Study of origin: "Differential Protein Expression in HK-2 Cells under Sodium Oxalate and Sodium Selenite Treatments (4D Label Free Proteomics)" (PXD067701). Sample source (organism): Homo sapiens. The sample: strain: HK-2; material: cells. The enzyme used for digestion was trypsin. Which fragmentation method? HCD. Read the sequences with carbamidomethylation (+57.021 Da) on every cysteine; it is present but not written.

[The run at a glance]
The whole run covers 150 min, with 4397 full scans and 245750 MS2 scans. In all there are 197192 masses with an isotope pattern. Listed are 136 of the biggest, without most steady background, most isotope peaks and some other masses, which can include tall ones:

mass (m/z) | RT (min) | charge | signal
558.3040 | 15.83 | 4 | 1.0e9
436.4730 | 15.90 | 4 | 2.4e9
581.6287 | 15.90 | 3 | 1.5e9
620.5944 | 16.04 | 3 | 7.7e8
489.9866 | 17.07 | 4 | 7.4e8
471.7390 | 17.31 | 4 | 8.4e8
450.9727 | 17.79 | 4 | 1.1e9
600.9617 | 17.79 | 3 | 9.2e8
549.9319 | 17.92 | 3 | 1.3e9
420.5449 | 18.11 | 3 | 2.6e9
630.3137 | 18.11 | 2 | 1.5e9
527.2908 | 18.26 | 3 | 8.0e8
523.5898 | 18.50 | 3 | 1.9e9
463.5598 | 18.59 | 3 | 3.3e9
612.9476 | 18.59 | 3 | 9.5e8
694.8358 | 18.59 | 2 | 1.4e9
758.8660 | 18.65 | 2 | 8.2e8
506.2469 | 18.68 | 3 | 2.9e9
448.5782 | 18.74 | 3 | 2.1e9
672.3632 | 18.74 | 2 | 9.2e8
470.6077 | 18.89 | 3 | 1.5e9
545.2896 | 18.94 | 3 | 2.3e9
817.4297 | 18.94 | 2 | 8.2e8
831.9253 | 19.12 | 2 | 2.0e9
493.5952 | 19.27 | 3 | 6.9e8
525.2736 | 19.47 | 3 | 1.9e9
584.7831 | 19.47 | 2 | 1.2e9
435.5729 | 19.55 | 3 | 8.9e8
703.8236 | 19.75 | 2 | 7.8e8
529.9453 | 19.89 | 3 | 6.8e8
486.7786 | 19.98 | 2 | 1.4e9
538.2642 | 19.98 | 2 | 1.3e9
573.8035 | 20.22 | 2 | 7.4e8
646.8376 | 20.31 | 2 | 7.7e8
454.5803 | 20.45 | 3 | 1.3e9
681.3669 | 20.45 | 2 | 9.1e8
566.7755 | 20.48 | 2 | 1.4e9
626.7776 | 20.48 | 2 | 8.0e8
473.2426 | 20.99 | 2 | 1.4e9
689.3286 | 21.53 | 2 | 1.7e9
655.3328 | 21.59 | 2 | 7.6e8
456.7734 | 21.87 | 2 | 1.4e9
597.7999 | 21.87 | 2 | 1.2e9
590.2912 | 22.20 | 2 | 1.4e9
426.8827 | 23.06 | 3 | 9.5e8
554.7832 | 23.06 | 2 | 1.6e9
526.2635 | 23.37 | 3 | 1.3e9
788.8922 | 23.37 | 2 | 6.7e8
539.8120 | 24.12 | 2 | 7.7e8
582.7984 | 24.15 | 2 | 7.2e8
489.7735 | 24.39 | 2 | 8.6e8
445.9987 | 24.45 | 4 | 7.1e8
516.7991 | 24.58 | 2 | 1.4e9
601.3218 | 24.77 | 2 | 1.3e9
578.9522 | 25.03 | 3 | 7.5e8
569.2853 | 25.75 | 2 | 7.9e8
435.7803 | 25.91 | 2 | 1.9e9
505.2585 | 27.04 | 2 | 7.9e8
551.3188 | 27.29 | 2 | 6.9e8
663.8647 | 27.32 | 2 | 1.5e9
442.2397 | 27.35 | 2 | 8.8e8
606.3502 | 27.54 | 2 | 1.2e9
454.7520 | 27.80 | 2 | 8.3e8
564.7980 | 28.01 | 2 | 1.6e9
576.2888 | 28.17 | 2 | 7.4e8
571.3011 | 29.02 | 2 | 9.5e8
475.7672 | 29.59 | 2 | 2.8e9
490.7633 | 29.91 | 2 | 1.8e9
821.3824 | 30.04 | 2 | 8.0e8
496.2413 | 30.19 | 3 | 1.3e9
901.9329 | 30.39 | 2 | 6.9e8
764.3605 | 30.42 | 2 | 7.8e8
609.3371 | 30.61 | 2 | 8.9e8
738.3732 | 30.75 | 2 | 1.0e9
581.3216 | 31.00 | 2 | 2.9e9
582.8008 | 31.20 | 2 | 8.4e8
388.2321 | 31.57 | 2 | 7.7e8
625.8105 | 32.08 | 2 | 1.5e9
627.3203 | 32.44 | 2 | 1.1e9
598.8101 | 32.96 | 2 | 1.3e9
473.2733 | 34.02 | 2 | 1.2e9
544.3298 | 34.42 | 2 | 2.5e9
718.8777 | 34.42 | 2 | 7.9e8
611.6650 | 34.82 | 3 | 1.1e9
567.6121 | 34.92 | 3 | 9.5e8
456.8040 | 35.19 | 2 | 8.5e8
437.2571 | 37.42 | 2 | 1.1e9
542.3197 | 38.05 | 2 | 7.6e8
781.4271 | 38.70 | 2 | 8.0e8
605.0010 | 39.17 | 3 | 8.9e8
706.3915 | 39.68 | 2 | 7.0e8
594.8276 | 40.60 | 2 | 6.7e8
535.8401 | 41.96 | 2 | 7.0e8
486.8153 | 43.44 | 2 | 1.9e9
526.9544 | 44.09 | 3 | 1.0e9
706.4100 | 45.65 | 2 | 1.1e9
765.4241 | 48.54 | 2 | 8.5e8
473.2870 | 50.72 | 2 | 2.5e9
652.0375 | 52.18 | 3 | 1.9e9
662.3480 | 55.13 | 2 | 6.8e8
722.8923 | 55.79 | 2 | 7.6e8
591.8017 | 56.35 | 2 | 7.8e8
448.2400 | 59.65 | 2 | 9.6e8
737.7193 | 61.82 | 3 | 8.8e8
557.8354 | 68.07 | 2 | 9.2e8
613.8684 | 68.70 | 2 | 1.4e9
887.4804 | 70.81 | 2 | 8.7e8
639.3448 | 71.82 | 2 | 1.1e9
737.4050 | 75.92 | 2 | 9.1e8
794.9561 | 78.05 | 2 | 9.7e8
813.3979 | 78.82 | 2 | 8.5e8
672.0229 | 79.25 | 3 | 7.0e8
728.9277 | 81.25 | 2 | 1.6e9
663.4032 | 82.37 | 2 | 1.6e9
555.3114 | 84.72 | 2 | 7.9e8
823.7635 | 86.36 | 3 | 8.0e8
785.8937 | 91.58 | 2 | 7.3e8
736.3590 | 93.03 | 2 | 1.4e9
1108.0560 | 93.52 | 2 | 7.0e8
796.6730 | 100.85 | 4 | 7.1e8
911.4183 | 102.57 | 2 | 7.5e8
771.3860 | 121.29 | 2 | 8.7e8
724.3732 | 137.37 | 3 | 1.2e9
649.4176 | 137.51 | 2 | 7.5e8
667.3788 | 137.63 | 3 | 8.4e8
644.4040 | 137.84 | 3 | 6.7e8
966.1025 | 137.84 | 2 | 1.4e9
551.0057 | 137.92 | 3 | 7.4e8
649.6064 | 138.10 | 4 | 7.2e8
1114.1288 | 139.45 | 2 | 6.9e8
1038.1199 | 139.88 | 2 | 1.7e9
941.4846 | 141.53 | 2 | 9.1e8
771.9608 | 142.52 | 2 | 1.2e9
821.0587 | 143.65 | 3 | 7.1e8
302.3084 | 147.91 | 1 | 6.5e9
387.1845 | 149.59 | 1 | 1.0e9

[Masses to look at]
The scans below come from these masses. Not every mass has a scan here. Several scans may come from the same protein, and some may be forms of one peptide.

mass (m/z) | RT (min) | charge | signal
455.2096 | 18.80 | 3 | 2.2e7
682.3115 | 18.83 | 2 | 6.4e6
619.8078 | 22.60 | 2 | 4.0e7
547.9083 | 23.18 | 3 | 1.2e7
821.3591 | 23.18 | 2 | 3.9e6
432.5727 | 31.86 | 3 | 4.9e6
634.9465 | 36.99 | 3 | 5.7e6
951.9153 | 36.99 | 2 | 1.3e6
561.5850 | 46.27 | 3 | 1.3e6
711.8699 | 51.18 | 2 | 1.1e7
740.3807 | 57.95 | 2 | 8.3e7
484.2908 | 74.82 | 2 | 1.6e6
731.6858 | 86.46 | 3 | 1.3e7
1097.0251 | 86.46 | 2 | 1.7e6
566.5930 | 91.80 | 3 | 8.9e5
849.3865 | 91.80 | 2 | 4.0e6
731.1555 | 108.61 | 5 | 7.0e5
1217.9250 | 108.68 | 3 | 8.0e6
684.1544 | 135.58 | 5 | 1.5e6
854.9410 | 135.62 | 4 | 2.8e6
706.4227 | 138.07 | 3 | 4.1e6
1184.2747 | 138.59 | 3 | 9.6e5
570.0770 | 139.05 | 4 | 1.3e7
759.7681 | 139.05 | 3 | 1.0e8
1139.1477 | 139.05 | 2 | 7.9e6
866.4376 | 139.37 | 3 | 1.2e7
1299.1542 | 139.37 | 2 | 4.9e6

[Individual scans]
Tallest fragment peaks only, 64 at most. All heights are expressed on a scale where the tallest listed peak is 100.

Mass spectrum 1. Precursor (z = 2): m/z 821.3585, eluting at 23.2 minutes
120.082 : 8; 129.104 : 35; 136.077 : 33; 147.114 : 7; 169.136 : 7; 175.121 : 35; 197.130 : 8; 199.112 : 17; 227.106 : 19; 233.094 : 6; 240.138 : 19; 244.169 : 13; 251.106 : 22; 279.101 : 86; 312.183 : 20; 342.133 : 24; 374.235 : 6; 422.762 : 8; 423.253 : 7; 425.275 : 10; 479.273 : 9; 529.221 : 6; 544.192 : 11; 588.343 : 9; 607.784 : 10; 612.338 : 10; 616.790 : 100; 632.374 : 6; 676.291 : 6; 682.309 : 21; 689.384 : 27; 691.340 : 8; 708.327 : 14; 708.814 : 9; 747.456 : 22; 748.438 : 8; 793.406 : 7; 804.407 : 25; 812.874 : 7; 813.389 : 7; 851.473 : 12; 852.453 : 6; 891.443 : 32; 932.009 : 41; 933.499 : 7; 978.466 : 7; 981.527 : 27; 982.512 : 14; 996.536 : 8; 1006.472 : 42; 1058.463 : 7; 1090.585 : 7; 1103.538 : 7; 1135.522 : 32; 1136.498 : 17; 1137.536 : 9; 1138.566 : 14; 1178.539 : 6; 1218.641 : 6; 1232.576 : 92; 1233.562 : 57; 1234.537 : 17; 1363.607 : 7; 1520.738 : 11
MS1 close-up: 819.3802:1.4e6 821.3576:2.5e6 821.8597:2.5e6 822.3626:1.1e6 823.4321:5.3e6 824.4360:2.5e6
Peak identities: y1 +R 175.121, y2 +H 312.183, y5 +TYL 689.384, y6 +D 804.407, y7 +S 891.443, y8 +D 1006.472, y9 +E 1135.522, y10 +P 1232.576, y10(2+) 616.790, y11 +M 1363.607, y11(2+) 682.309, b2 +YD 279.101, y10-H2O(2+) 607.784, a2 251.106, int(PE-CO) 199.112, int(PE) 227.106, int(PED) 342.133, int(PEDSD) 544.192, imm. Y 136.077
Candidate peptides:
1. YDMPEDSDTYLHR [0.99]

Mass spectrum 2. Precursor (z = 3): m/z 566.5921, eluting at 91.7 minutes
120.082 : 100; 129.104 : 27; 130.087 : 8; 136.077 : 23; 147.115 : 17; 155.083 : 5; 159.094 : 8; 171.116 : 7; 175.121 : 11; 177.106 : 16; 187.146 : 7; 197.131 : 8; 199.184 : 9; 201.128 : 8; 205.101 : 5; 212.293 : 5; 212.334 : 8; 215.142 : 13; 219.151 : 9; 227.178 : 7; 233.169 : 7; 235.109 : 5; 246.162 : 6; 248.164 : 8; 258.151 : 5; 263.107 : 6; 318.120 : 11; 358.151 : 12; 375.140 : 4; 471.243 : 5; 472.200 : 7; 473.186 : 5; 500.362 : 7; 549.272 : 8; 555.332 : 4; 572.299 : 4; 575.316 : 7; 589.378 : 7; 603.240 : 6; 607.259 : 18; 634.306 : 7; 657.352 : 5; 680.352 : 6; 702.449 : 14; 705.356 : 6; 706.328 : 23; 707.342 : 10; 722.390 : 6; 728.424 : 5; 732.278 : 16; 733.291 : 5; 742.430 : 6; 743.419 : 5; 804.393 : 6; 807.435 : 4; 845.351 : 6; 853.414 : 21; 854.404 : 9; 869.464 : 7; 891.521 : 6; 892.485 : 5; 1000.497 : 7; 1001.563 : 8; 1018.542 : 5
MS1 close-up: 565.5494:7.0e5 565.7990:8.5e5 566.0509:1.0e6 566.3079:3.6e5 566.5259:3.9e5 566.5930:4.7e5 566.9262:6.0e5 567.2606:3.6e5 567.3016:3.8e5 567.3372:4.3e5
Peak identities: y1 +K 147.115, y2 +T 248.164, y5 +DDE 607.259, y6 +V 706.328, y7 +F 853.414, b3 +MQD 375.140, b4 +P 472.200, b5 +M 603.240, b6 +E 732.278, b7 +I 845.351, y1-H2O 129.104, y1-NH3 130.087, imm. F 120.082
Candidate peptides:
1. MQDPMEIFVDDETK [0.99]

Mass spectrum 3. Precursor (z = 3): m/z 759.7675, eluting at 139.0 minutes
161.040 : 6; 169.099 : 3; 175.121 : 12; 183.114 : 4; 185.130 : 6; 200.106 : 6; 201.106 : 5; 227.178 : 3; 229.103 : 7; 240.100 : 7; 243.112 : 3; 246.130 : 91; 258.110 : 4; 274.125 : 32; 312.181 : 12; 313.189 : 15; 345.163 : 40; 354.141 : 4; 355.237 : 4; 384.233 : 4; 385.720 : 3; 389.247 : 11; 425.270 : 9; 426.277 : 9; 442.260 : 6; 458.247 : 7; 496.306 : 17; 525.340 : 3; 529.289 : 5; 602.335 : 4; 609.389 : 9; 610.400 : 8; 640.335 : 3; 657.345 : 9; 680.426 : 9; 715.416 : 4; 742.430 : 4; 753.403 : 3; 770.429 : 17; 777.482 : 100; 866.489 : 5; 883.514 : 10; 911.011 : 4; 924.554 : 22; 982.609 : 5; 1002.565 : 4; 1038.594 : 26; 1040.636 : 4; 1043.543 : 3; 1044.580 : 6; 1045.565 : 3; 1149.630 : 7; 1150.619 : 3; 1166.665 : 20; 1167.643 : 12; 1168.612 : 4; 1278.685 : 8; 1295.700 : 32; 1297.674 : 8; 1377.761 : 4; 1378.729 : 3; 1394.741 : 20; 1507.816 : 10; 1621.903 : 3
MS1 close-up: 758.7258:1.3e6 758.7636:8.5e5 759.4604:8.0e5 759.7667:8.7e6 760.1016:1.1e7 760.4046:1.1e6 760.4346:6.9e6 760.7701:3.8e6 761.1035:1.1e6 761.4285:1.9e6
Peak identities: y1 +R 175.121, y2 +H 312.181, y3 +I 425.270, y4 +A 496.306, y5 +I 609.389, y6 +A 680.426, y7 +P 777.482, y7(2+) 389.247, y8 +F 924.554, y9 +N 1038.594, y10 +Q 1166.665, y11 +E 1295.700, b2 +CI 274.125, b3 +A 345.163, b4 +L 458.247, b5 +A 529.289, b6 +Q 657.345, b7 +L 770.429, b8 +L 883.514, y10-NH3 1149.630, y11-NH3 1278.685, b7-NH3 753.403, b8-NH3 866.489, a2 246.130, int(PA) 169.099, int(IA) 185.130, int(AQ) 200.106, int(LL) 227.178, int(EQ-H2O) 240.100, int(QN) 243.112, int(EQ) 258.110, int(LAQ) 313.189, int(QLL) 355.237, int(LAQL) 426.277
Candidate peptides:
1. CIALAQLLVEQNFPAIAIHR [0.99]

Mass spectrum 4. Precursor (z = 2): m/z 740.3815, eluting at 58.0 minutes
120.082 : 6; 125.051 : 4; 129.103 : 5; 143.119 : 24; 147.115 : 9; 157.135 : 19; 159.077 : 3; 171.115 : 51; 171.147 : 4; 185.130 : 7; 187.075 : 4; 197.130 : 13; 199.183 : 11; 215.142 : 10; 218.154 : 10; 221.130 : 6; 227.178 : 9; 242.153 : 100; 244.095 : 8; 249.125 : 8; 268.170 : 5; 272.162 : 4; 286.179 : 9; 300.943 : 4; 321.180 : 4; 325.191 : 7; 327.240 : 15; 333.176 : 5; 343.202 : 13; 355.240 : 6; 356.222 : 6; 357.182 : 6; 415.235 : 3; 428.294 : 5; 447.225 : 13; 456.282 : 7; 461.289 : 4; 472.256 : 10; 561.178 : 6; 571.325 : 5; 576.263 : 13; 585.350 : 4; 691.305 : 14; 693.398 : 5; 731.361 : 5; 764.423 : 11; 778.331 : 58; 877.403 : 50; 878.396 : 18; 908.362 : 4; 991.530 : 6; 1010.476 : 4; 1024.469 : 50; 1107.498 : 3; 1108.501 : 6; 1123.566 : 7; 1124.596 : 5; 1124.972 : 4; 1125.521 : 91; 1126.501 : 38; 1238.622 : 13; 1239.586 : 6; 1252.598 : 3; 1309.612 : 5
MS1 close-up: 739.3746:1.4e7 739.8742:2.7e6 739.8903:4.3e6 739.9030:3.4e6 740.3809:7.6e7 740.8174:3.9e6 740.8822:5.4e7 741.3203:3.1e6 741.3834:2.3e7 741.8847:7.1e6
Peak identities: y1 +K 147.115, y2 +A 218.154, y3 +D 333.176, y4 +N 447.225, y5 +E 576.263, y6 +D 691.305, y7 +S 778.331, y8 +V 877.403, y9 +F 1024.469, y10 +T 1125.521, y11 +I 1238.622, b2 +GL 171.115, b3 +A 242.153, b4 +I 355.240, b5 +T 456.282, y1-H2O 129.103, y10-H2O 1107.498, y10-NH3 1108.501, b6-H2O 585.350, a2 143.119, a4 327.240, a5 428.294, p-H2O(2+) 731.361, int(LA-CO) 157.135, int(DA-CO) 159.077, int(LA) 185.130, int(DA) 187.075, int(IT-H2O) 197.130, int(IT) 215.142, int(TF-CO) 221.130, int(EN) 244.095, int(TF) 249.125, int(AIT-H2O) 268.170, int(AIT) 286.179, imm. F 120.082
Candidate peptides:
1. GLAITFVSDENDAK [0.99]

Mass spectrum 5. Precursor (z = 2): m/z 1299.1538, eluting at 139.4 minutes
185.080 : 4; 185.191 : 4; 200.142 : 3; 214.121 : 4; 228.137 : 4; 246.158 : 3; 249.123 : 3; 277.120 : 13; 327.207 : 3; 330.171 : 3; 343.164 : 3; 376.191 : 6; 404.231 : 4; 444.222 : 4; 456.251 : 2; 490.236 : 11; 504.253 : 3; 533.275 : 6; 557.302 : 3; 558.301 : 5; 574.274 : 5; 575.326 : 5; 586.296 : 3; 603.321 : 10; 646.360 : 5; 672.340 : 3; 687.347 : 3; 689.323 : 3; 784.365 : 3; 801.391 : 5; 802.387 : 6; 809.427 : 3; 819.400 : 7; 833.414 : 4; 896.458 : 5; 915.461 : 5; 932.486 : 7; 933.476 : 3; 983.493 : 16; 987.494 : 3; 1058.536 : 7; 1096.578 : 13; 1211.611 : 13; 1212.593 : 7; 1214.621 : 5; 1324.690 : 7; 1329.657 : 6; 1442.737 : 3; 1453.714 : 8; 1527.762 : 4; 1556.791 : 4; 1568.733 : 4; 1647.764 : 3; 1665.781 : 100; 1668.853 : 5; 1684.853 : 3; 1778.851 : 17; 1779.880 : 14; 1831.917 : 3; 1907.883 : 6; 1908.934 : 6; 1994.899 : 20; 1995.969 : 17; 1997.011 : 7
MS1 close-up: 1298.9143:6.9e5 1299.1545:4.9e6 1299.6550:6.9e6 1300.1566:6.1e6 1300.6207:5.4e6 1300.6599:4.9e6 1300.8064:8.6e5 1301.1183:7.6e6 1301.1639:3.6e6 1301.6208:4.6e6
Peak identities: y3 +QTR 404.231, y4 +E 533.275, y5 +I 646.360, y6 +Y 809.427, y7 +S 896.458, y8 +S 983.493, y9 +I 1096.578, y10 +D 1211.611, y11 +I 1324.690, y14(2+) +PDE 833.414, b2 +FE 277.120, b3 +V 376.191, b4 +N 490.236, b5 +I 603.321, b7 +SE 819.400, b8 +L 932.486, b5-NH3 586.296, b6-H2O 672.340, b7-H2O 801.391, b8-NH3 915.461, a2 249.123, a5 575.326, int(NI-CO) 200.142, int(VN) 214.121, int(NI) 228.137, int(VNI) 327.207, int(ISE) 330.171, int(EVN) 343.164, int(EVNI) 456.251
Candidate peptides:
1. FEVNISELPDEIDISSYIEQTR [0.99]

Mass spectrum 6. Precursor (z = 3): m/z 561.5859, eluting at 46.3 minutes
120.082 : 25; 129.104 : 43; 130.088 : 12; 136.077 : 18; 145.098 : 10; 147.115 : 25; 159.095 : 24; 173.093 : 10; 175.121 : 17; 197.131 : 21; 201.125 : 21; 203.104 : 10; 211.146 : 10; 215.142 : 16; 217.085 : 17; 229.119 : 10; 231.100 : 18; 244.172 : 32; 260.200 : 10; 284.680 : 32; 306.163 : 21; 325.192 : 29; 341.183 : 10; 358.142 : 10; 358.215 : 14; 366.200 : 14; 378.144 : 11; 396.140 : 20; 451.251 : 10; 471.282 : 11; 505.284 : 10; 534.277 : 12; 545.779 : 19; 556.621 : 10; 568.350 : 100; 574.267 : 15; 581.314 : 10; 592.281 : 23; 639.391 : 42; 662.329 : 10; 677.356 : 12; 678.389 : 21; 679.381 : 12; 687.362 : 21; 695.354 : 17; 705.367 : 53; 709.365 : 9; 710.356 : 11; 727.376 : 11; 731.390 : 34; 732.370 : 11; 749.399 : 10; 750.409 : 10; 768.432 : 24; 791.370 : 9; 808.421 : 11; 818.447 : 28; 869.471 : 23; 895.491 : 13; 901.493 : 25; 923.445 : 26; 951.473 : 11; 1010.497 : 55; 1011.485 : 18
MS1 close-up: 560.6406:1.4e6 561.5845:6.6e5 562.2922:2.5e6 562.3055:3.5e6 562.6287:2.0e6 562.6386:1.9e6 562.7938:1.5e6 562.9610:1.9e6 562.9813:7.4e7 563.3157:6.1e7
Peak identities: y1 +R 175.121, y2 +M 306.163, y4 +LD 534.277, y5 +Q 662.329, y6 +E 791.370, a2 217.085
Candidate peptides:
1. DECDKMLEQLDMR [0.75]

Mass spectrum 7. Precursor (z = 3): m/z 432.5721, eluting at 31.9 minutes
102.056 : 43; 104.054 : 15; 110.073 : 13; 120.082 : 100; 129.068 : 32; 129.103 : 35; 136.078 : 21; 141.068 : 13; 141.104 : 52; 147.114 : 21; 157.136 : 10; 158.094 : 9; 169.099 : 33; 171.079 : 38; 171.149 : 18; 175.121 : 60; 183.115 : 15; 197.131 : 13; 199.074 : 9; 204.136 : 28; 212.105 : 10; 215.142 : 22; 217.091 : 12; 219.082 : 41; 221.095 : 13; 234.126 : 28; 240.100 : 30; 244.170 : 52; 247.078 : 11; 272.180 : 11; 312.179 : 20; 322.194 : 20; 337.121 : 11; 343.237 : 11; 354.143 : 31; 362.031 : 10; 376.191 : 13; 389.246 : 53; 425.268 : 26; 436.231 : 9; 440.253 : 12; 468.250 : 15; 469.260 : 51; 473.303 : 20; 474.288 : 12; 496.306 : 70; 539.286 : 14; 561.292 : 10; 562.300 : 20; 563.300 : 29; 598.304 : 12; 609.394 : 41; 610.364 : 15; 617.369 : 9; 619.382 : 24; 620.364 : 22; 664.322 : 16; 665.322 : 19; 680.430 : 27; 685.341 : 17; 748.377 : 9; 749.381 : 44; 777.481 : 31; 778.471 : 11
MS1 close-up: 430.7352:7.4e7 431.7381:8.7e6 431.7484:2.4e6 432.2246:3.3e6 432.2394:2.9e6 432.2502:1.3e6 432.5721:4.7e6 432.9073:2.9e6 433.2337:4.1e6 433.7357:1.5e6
Against scan 3, the neutral mass is about 981.59 Da lighter. The peaks in common include that scan's y1, y2, y3, y4, y5, y6, y7 and y7(2+).
Peak identities: y1 +R 175.121, y2 +H 312.179, y3 +I 425.268, y4 +A 496.306, y5 +I 609.394, y6 +A 680.430, y7 +P 777.481, y7(2+) 389.246, b10(2+) 561.292, y1-NH3 158.094, b2-H2O 240.100, b3-H2O 354.143, a1 102.056, int(AIH) 322.194, imm. H 110.073, imm. F 120.082
Candidate peptides:
1. EQNFPAIAIHR [0.99]

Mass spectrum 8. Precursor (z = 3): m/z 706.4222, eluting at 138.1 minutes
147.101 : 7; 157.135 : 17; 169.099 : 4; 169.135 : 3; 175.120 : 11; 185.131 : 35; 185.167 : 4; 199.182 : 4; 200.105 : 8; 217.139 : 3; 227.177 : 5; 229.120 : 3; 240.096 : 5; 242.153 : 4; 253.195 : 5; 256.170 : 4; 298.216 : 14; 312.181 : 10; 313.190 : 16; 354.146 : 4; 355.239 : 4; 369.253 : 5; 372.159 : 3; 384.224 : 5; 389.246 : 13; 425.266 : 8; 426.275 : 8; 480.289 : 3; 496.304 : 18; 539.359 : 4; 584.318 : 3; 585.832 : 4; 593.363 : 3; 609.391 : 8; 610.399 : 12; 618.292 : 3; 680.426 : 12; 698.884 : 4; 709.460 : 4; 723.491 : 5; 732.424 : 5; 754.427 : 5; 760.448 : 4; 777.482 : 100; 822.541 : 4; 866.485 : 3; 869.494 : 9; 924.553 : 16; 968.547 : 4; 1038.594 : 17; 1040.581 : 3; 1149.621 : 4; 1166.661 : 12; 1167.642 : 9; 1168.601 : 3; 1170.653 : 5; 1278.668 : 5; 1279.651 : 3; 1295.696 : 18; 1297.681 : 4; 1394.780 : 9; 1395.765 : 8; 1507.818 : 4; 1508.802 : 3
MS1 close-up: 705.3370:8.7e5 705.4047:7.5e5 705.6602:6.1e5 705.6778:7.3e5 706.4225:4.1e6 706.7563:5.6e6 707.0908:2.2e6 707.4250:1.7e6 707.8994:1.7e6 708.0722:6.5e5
Relative to scan 3, the neutral mass is about 160.04 Da lighter. The peaks in common include scan 3's y5, y6, y7, y7(2+), y8, y9, y10 and y11. Moved by the same mass: that scan's b3 to 185.131 (b2 here), b4 to 298.216 (b3 here), b5 to 369.253 (b4 here), b7 to 610.399 (b6 here), b8 to 723.491 (b7 here).
Peak identities: y1 +R 175.120, y2 +H 312.181, y3 +I 425.266, y4 +A 496.304, y5 +I 609.391, y6 +A 680.426, y7 +P 777.482, y7(2+) 389.246, y8 +F 924.553, y9 +N 1038.594, y10 +Q 1166.661, y11 +E 1295.696, y12 +V 1394.780, y13(2+) +L 754.427, b2 +IA 185.131, b3 +L 298.216, b4 +A 369.253, b6 +QL 610.399, b7 +L 723.491, b8 +V 822.541, y7-NH3 760.448, y10-NH3 1149.621, y11-NH3 1278.668, y15-NH3(2+) 866.485, b5-NH3 480.289, b6-NH3 593.363, a2 157.135, int(PA) 169.099, int(LL-CO) 199.182, int(AQ) 200.105, int(LL) 227.177, int(VE) 229.120, int(QL) 242.153, int(ALA) 256.170, int(LAQ) 313.190, int(QLL) 355.239, int(LAQL) 426.275
Candidate peptides:
1. IALAQLLVEQNFPAIAIHR [0.99]

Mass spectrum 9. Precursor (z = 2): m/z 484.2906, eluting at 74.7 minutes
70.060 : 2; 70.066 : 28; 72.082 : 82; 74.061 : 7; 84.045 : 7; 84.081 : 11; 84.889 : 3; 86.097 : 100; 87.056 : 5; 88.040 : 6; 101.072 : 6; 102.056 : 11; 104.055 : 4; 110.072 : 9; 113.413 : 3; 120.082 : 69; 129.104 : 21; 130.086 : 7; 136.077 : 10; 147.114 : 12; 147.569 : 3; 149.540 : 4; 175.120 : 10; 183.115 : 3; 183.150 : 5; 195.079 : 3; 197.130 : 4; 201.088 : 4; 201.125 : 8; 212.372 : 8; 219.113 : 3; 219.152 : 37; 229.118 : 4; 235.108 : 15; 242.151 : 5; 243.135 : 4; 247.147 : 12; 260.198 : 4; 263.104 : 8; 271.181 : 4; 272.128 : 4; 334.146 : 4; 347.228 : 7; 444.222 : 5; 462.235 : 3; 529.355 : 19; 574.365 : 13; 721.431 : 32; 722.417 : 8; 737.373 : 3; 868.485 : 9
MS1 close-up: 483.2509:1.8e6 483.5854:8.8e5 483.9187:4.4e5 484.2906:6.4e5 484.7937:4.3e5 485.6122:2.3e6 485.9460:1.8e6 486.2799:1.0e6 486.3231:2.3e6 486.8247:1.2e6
Peak identities: y1 +K 147.114, y2 +I 260.198, y3 +S 347.228, y6 +GGL 574.365, y7 +F 721.431, y8 +F 868.485, b2 +VF 247.147, y1-H2O 129.104, y1-NH3 130.086, a2 219.152, int(LS-H2O) 183.115, int(LS) 201.125, imm. V 72.082, imm. K-NH3 84.081, imm. L/I 86.097, imm. F 120.082
Candidate peptides:
1. VFFGGLSIK [0.99]

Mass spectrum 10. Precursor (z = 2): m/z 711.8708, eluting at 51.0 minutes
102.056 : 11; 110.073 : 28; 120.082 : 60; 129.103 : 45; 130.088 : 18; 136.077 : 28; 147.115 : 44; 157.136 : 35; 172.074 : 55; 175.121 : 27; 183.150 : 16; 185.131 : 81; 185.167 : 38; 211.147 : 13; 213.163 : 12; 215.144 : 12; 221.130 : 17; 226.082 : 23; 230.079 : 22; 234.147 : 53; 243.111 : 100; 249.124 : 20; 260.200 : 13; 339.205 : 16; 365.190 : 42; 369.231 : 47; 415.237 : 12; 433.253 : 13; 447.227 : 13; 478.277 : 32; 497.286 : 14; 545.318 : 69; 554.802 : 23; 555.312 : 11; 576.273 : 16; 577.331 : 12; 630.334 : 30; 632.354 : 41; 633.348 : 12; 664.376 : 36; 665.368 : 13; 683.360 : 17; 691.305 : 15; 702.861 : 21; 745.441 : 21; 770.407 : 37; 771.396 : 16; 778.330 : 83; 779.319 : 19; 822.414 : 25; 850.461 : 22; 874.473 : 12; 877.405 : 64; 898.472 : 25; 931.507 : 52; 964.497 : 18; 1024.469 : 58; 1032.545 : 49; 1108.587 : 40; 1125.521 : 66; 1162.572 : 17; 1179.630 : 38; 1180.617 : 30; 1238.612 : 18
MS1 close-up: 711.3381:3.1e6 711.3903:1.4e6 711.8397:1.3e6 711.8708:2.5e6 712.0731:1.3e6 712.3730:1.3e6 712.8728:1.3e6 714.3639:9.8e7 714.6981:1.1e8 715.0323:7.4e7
Against scan 4, the neutral mass is about 57.02 Da lighter. The peaks in common include that scan's y4, y5, y6, y7, y8, y9, y10 and y11. Moved by the same mass: that scan's b3 to 185.131 (b2 here).
Peak identities: y1 +K 147.115, y4 +NDA 447.227, y5 +E 576.273, y6 +D 691.305, y7 +S 778.330, y8 +V 877.405, y9 +F 1024.469, y10 +T 1125.521, y11 +I 1238.612, b2 +LA 185.131, y1-H2O 129.103, y1-NH3 130.088, a2 157.136, p-H2O(2+) 702.861, int(AITF) 433.253, imm. E 102.056, imm. F 120.082
Candidate peptides:
1. LAITFVSDENDAK [0.99]

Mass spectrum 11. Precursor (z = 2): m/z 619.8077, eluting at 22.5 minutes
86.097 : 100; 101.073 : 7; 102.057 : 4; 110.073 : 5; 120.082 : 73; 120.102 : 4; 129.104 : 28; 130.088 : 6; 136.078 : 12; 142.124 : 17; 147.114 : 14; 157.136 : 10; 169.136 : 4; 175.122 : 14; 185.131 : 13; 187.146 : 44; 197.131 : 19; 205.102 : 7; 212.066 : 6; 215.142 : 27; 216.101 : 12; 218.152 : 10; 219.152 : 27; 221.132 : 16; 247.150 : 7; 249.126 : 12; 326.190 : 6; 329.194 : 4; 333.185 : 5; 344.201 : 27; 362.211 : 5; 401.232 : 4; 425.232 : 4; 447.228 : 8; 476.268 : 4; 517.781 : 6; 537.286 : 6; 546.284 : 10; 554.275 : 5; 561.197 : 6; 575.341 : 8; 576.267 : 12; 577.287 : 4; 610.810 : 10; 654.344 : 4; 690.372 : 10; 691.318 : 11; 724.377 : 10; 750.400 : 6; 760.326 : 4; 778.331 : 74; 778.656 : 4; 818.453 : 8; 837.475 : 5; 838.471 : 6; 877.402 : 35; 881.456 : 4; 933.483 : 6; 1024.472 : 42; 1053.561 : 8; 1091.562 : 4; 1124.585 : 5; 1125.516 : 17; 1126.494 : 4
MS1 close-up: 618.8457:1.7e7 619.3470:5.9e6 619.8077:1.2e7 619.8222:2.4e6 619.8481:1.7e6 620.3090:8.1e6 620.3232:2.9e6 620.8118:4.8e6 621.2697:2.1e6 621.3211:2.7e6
Compared with scan 10, this peptide measures about 184.13 Da lighter. Recurring here: scan 10's y1, y4, y5, y7, y8, y9 and y10.
Peak identities: y1 +K 147.114, y2 +A 218.152, y3 +D 333.185, y4 +N 447.228, y5 +E 576.267, y7 +SD 778.331, y8 +V 877.402, y9 +F 1024.472, y10 +T 1125.516, b2 +IT 215.142, b3 +F 362.211, y1-H2O 129.104, y1-NH3 130.088, y7-H2O 760.326, b2-H2O 197.131, b3-H2O 344.201, a2 187.146, int(TF-CO) 221.132, int(TF) 249.126, imm. L/I 86.097, imm. E 102.057, imm. F 120.082
Candidate peptides:
1. ITFVSDENDAK [0.99]

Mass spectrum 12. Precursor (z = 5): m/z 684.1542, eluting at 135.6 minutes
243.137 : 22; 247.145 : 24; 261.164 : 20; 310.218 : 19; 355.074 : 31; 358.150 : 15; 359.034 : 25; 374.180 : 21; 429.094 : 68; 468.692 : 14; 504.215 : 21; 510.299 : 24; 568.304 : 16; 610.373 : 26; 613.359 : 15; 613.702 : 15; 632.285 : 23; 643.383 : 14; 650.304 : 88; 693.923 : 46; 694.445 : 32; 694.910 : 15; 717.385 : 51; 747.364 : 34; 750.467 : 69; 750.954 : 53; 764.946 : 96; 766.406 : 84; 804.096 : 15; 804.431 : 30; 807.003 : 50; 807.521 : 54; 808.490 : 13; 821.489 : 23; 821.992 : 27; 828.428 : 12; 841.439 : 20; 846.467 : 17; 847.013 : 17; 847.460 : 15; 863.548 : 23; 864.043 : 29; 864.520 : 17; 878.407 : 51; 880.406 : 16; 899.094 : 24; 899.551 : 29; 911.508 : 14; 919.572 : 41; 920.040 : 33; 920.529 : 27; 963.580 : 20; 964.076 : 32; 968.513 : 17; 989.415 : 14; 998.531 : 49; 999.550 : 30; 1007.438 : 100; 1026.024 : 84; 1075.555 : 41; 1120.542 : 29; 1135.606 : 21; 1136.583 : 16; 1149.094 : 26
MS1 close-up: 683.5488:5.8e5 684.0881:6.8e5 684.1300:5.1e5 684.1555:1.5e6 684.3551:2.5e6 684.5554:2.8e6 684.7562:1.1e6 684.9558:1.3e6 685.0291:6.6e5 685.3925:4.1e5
Peak identities: y6 828.428, y8 +GL 998.531, y9 +H 1135.606, y9(2+) 568.304, y14(2+) 846.467, y16(2+) +DE 968.513, y17(2+) +D 1026.024, y18(2+) +V 1075.555, y18(3+) 717.385, y19(2+) +F 1149.094, y19(3+) 766.406, y20(3+) +I 804.096, b5 650.304, b6 +P 747.364, b6(2+) 374.180, b7 +M 878.407, b8 +E 1007.438, b8(2+) 504.215, b5-H2O 632.285, b8-H2O 989.415, y20(3+) isotope 804.431
Candidate peptides:
1. KFMQDPMEIFVDDETKLTLHGLQQYYVK [0.90]

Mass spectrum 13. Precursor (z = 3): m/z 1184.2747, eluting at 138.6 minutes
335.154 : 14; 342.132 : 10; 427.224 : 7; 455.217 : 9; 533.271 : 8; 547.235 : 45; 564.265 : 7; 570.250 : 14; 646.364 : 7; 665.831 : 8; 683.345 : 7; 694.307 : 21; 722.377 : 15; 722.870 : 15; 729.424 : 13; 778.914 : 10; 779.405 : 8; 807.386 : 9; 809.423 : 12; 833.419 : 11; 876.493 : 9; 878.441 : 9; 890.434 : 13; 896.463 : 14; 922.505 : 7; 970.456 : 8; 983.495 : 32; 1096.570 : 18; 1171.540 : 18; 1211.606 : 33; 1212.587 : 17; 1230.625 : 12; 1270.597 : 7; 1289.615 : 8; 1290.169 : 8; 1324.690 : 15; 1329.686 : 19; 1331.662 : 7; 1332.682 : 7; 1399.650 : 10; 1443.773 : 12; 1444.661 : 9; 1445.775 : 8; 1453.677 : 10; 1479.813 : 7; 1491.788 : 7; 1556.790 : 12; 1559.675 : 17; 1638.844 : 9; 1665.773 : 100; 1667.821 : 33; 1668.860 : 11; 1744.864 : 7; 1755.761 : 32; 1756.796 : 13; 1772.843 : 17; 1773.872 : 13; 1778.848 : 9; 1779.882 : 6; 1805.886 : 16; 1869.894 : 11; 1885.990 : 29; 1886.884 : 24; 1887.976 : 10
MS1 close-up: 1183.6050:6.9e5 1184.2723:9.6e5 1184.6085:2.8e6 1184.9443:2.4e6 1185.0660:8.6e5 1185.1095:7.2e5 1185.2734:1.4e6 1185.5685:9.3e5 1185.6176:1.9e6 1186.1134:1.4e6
Against scan 5, the neutral mass is about 953.51 Da heavier. Shared peaks include scan 5's y5, y6, y7, y8, y9, y10, y11 and y14(2+). Shifted by that mass: that scan's b2 to 1230.625 (b10 here), b3 to 1329.686 (b11 here), b8 to 1885.990 (b16 here).
Peak identities: y4 533.271, y5 +I 646.364, y6 +Y 809.423, y7 +S 896.463, y8 +S 983.495, y9 +I 1096.570, y10 +D 1211.606, y11 +I 1324.690, y14 +PDE 1665.773, y14(2+) 833.419, b10 1230.625, b11 +V 1329.686, b12(2+) +N 722.377, b13 +I 1556.790, b13(2+) 778.914, b16 +SEL 1885.990, y7-H2O 878.441, b10-H2O 1212.587, int(PDE) 342.132, int(SELP) 427.224, int(ELPD) 455.217, int(PDEID) 570.250
Candidate peptides:
1. ILNDVQDRFEVNISELPDEIDISSYIEQTR [0.90]

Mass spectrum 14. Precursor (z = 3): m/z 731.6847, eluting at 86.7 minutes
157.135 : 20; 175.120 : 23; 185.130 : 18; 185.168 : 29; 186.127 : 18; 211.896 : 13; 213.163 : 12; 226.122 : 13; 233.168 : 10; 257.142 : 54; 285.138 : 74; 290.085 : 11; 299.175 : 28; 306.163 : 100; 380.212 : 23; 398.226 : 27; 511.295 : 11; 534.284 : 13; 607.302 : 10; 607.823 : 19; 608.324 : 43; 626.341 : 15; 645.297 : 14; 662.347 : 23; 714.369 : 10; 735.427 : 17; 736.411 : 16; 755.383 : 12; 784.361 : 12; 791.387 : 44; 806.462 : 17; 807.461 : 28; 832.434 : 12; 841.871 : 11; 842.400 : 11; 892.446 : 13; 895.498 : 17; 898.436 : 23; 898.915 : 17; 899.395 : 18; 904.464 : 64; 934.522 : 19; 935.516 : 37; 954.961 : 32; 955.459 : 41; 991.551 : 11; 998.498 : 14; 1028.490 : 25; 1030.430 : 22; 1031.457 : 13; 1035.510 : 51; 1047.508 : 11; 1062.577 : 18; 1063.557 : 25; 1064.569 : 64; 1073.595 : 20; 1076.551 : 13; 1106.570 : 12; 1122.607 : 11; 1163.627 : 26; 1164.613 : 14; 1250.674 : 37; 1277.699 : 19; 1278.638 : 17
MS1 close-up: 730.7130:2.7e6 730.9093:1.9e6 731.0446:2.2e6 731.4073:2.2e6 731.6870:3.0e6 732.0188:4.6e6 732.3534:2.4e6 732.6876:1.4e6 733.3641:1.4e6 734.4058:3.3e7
Peak identities: y1 +R 175.120, y2 +M 306.163, y4 +LD 534.284, y5 +Q 662.347, y6 +E 791.387, y7 +L 904.464, y8 +M 1035.510, y9 +K 1163.627, y10 +D 1278.638, y12(2+) +EC 784.361, y13(2+) +D 841.871, y15(2+) +IL 954.961, y16(2+) +F 1028.490, b2 +HF 285.138, b3 +I 398.226, b5 +LD 626.341, b6 +E 755.383, b8 +CD 1030.430, b10(2+) +KM 645.297, b3-H2O 380.212, b5-H2O 608.324, a2 257.142, int(EC) 290.085, y15(2+) isotope 955.459
Candidate peptides:
1. HFILDECDKMLEQLDMR [0.99]

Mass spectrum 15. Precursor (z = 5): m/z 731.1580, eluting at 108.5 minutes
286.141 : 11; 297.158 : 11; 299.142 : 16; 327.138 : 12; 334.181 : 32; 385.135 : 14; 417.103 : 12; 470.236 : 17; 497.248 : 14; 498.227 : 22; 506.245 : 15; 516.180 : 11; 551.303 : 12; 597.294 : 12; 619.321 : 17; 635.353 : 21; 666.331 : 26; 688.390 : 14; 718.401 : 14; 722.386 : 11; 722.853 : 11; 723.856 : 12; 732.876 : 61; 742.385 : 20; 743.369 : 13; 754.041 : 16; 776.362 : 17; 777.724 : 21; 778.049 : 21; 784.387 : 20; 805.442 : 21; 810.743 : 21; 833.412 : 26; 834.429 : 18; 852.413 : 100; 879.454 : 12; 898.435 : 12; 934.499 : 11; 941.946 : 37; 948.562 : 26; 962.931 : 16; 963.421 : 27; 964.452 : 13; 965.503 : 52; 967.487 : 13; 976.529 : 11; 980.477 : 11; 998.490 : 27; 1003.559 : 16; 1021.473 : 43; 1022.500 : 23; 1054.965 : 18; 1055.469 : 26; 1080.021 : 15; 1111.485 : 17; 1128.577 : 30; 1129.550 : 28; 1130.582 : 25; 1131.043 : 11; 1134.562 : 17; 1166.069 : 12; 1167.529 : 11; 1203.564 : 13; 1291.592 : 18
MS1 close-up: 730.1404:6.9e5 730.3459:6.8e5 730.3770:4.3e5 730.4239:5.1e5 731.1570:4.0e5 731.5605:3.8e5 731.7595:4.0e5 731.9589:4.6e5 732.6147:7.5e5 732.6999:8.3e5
Peak identities: y4 506.245, y5 +L 619.321, y6 +V 718.401, y7 +D 833.412, y8 +M 964.452, y9 +G 1021.473, y10 +L 1134.562, b18(2+) 1054.965, b20(2+) +PQ 1167.529, b14-H2O(2+) 776.362, b18(2+) isotope 1055.469
Candidate peptides:
1. AIVDCGFEHPSEVQHECIPQAILGMDVLCQAK [0.90]

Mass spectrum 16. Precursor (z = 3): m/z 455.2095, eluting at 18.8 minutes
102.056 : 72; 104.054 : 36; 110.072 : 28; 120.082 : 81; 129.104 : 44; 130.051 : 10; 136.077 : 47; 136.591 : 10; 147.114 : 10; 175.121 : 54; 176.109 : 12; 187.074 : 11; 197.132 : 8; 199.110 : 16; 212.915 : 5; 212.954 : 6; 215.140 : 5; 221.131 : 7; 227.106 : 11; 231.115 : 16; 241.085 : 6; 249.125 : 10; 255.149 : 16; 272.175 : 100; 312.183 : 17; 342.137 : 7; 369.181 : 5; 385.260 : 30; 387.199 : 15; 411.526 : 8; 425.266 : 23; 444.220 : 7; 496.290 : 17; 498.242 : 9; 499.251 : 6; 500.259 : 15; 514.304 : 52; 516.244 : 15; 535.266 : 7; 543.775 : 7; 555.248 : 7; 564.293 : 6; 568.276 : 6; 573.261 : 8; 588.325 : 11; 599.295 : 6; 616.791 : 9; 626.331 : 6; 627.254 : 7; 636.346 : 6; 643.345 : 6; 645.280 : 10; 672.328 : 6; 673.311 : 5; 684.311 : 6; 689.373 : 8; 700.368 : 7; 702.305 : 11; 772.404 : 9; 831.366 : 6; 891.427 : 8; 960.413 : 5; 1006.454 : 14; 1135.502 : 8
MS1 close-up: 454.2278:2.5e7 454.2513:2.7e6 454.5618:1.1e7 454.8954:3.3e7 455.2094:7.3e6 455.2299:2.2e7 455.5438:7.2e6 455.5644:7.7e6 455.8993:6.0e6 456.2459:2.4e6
Compared with scan 1, this peptide measures about 278.10 Da lighter. Shared peaks include scan 1's y1, y2, y5, y7, y8, y9 and y10(2+).
Peak identities: y1 +R 175.121, y2 +H 312.183, y3 +L 425.266, y4 +Y 588.325, y5 +T 689.373, y7 +SD 891.427, y8 +D 1006.454, y9 +E 1135.502, y10(2+) +P 616.791, y10(3+) 411.526, imm. E 102.056, imm. M 104.054, imm. H 110.072, imm. Y 136.077
Candidate peptides:
1. MPEDSDTYLHR [0.99]

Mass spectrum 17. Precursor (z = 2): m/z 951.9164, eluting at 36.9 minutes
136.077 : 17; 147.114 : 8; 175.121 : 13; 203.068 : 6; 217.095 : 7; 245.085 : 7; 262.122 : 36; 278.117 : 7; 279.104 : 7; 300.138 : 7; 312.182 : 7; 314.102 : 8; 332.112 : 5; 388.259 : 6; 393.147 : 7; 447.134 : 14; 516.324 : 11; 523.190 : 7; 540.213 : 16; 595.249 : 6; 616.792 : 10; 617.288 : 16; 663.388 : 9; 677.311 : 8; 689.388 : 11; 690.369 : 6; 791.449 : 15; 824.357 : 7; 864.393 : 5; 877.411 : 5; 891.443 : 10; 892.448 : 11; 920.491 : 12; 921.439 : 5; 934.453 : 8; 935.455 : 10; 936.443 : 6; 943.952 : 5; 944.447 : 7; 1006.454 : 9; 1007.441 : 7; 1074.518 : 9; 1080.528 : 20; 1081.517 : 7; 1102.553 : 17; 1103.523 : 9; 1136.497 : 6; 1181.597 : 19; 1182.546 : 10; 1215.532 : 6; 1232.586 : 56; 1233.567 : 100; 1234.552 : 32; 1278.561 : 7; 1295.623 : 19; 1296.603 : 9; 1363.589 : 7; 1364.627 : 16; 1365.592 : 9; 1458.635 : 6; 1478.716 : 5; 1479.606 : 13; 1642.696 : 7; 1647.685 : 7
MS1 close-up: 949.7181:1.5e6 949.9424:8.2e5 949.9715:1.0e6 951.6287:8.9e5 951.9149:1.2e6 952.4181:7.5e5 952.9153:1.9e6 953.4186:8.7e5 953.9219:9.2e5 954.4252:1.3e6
Compared with scan 1, this peptide measures about 261.12 Da heavier. Recurring here: that scan's y1, y2, y5, y7, y8, y10, y10(2+) and y11. Shifted by that mass: that scan's b2 to 540.213 (b4 here).
Peak identities: y1 +R 175.121, y2 +H 312.182, y5 +TYL 689.388, y7 +SD 891.443, y8 +D 1006.454, y10 +PE 1232.586, y10(2+) 616.792, y11 +M 1363.589, b2 +FN 262.122, b4 +YD 540.213, y10-NH3 1215.532, b4-NH3 523.190, imm. Y 136.077, y7 isotope 892.448
Candidate peptides:
1. FNYDMPEDSDTYLHR [0.99]

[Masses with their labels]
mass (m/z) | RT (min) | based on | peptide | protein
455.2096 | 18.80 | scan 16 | MPEDSDTYLHR | DDX39B (or a close relative)
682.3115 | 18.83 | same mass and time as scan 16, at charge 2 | MPEDSDTYLHR | DDX39B (or a close relative)
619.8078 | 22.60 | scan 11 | ITFVSDENDAK | DDX39B (or a close relative)
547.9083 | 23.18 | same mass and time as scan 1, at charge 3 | YDMPEDSDTYLHR | DDX39B (or a close relative)
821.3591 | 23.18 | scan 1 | YDMPEDSDTYLHR | DDX39B (or a close relative)
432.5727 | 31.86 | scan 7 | EQNFPAIAIHR | DDX39B (or a close relative)
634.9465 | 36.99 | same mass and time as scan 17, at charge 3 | FNYDMPEDSDTYLHR | DDX39B (or a close relative)
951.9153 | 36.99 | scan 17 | FNYDMPEDSDTYLHR | DDX39B (or a close relative)
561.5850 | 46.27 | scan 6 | DECDKMLEQLDMR (uncertain) | DDX39B (or a close relative), if the peptide is right
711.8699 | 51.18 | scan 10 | LAITFVSDENDAK | DDX39B (or a close relative)
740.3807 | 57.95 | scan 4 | GLAITFVSDENDAK | DDX39B (or a close relative)
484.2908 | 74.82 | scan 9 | VFFGGLSIK | DDX39B (or a close relative)
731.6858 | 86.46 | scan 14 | HFILDECDKMLEQLDMR | DDX39B
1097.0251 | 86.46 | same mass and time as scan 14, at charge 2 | HFILDECDKMLEQLDMR | DDX39B
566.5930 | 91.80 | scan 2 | MQDPMEIFVDDETK | DDX39B
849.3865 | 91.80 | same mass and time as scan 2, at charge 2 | MQDPMEIFVDDETK | DDX39B
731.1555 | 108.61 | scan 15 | AIVDCGFEHPSEVQHECIPQAILGMDVLCQAK | DDX39B (or a close relative)
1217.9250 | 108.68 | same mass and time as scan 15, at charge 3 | AIVDCGFEHPSEVQHECIPQAILGMDVLCQAK | DDX39B (or a close relative)
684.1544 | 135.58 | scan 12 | KFMQDPMEIFVDDETKLTLHGLQQYYVK | DDX39B
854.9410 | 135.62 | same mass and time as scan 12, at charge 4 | KFMQDPMEIFVDDETKLTLHGLQQYYVK | DDX39B
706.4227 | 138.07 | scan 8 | IALAQLLVEQNFPAIAIHR | DDX39B
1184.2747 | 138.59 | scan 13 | ILNDVQDRFEVNISELPDEIDISSYIEQTR | DDX39B
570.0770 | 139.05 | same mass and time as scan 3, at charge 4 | CIALAQLLVEQNFPAIAIHR | DDX39B
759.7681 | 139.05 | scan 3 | CIALAQLLVEQNFPAIAIHR | DDX39B
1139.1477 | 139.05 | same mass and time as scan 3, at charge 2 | CIALAQLLVEQNFPAIAIHR | DDX39B
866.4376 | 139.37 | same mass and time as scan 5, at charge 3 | FEVNISELPDEIDISSYIEQTR | DDX39B
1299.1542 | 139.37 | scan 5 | FEVNISELPDEIDISSYIEQTR | DDX39B

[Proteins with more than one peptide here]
- Scans 1, 2, 3, 4, 5, 7, 8, 9, 10, 11, 12, 13, 14, 15, 16 and 17: 16 peptides of Spliceosome RNA helicase DDX39B (DDX39B, Q13838). These scans cover residues 59-90, 147-155, 192-208, 241-268, 300-319, 360-374 and 385-428 of its 428 residues. 9 of the peptides could also come from a close relative. Scan 6 may belong here too.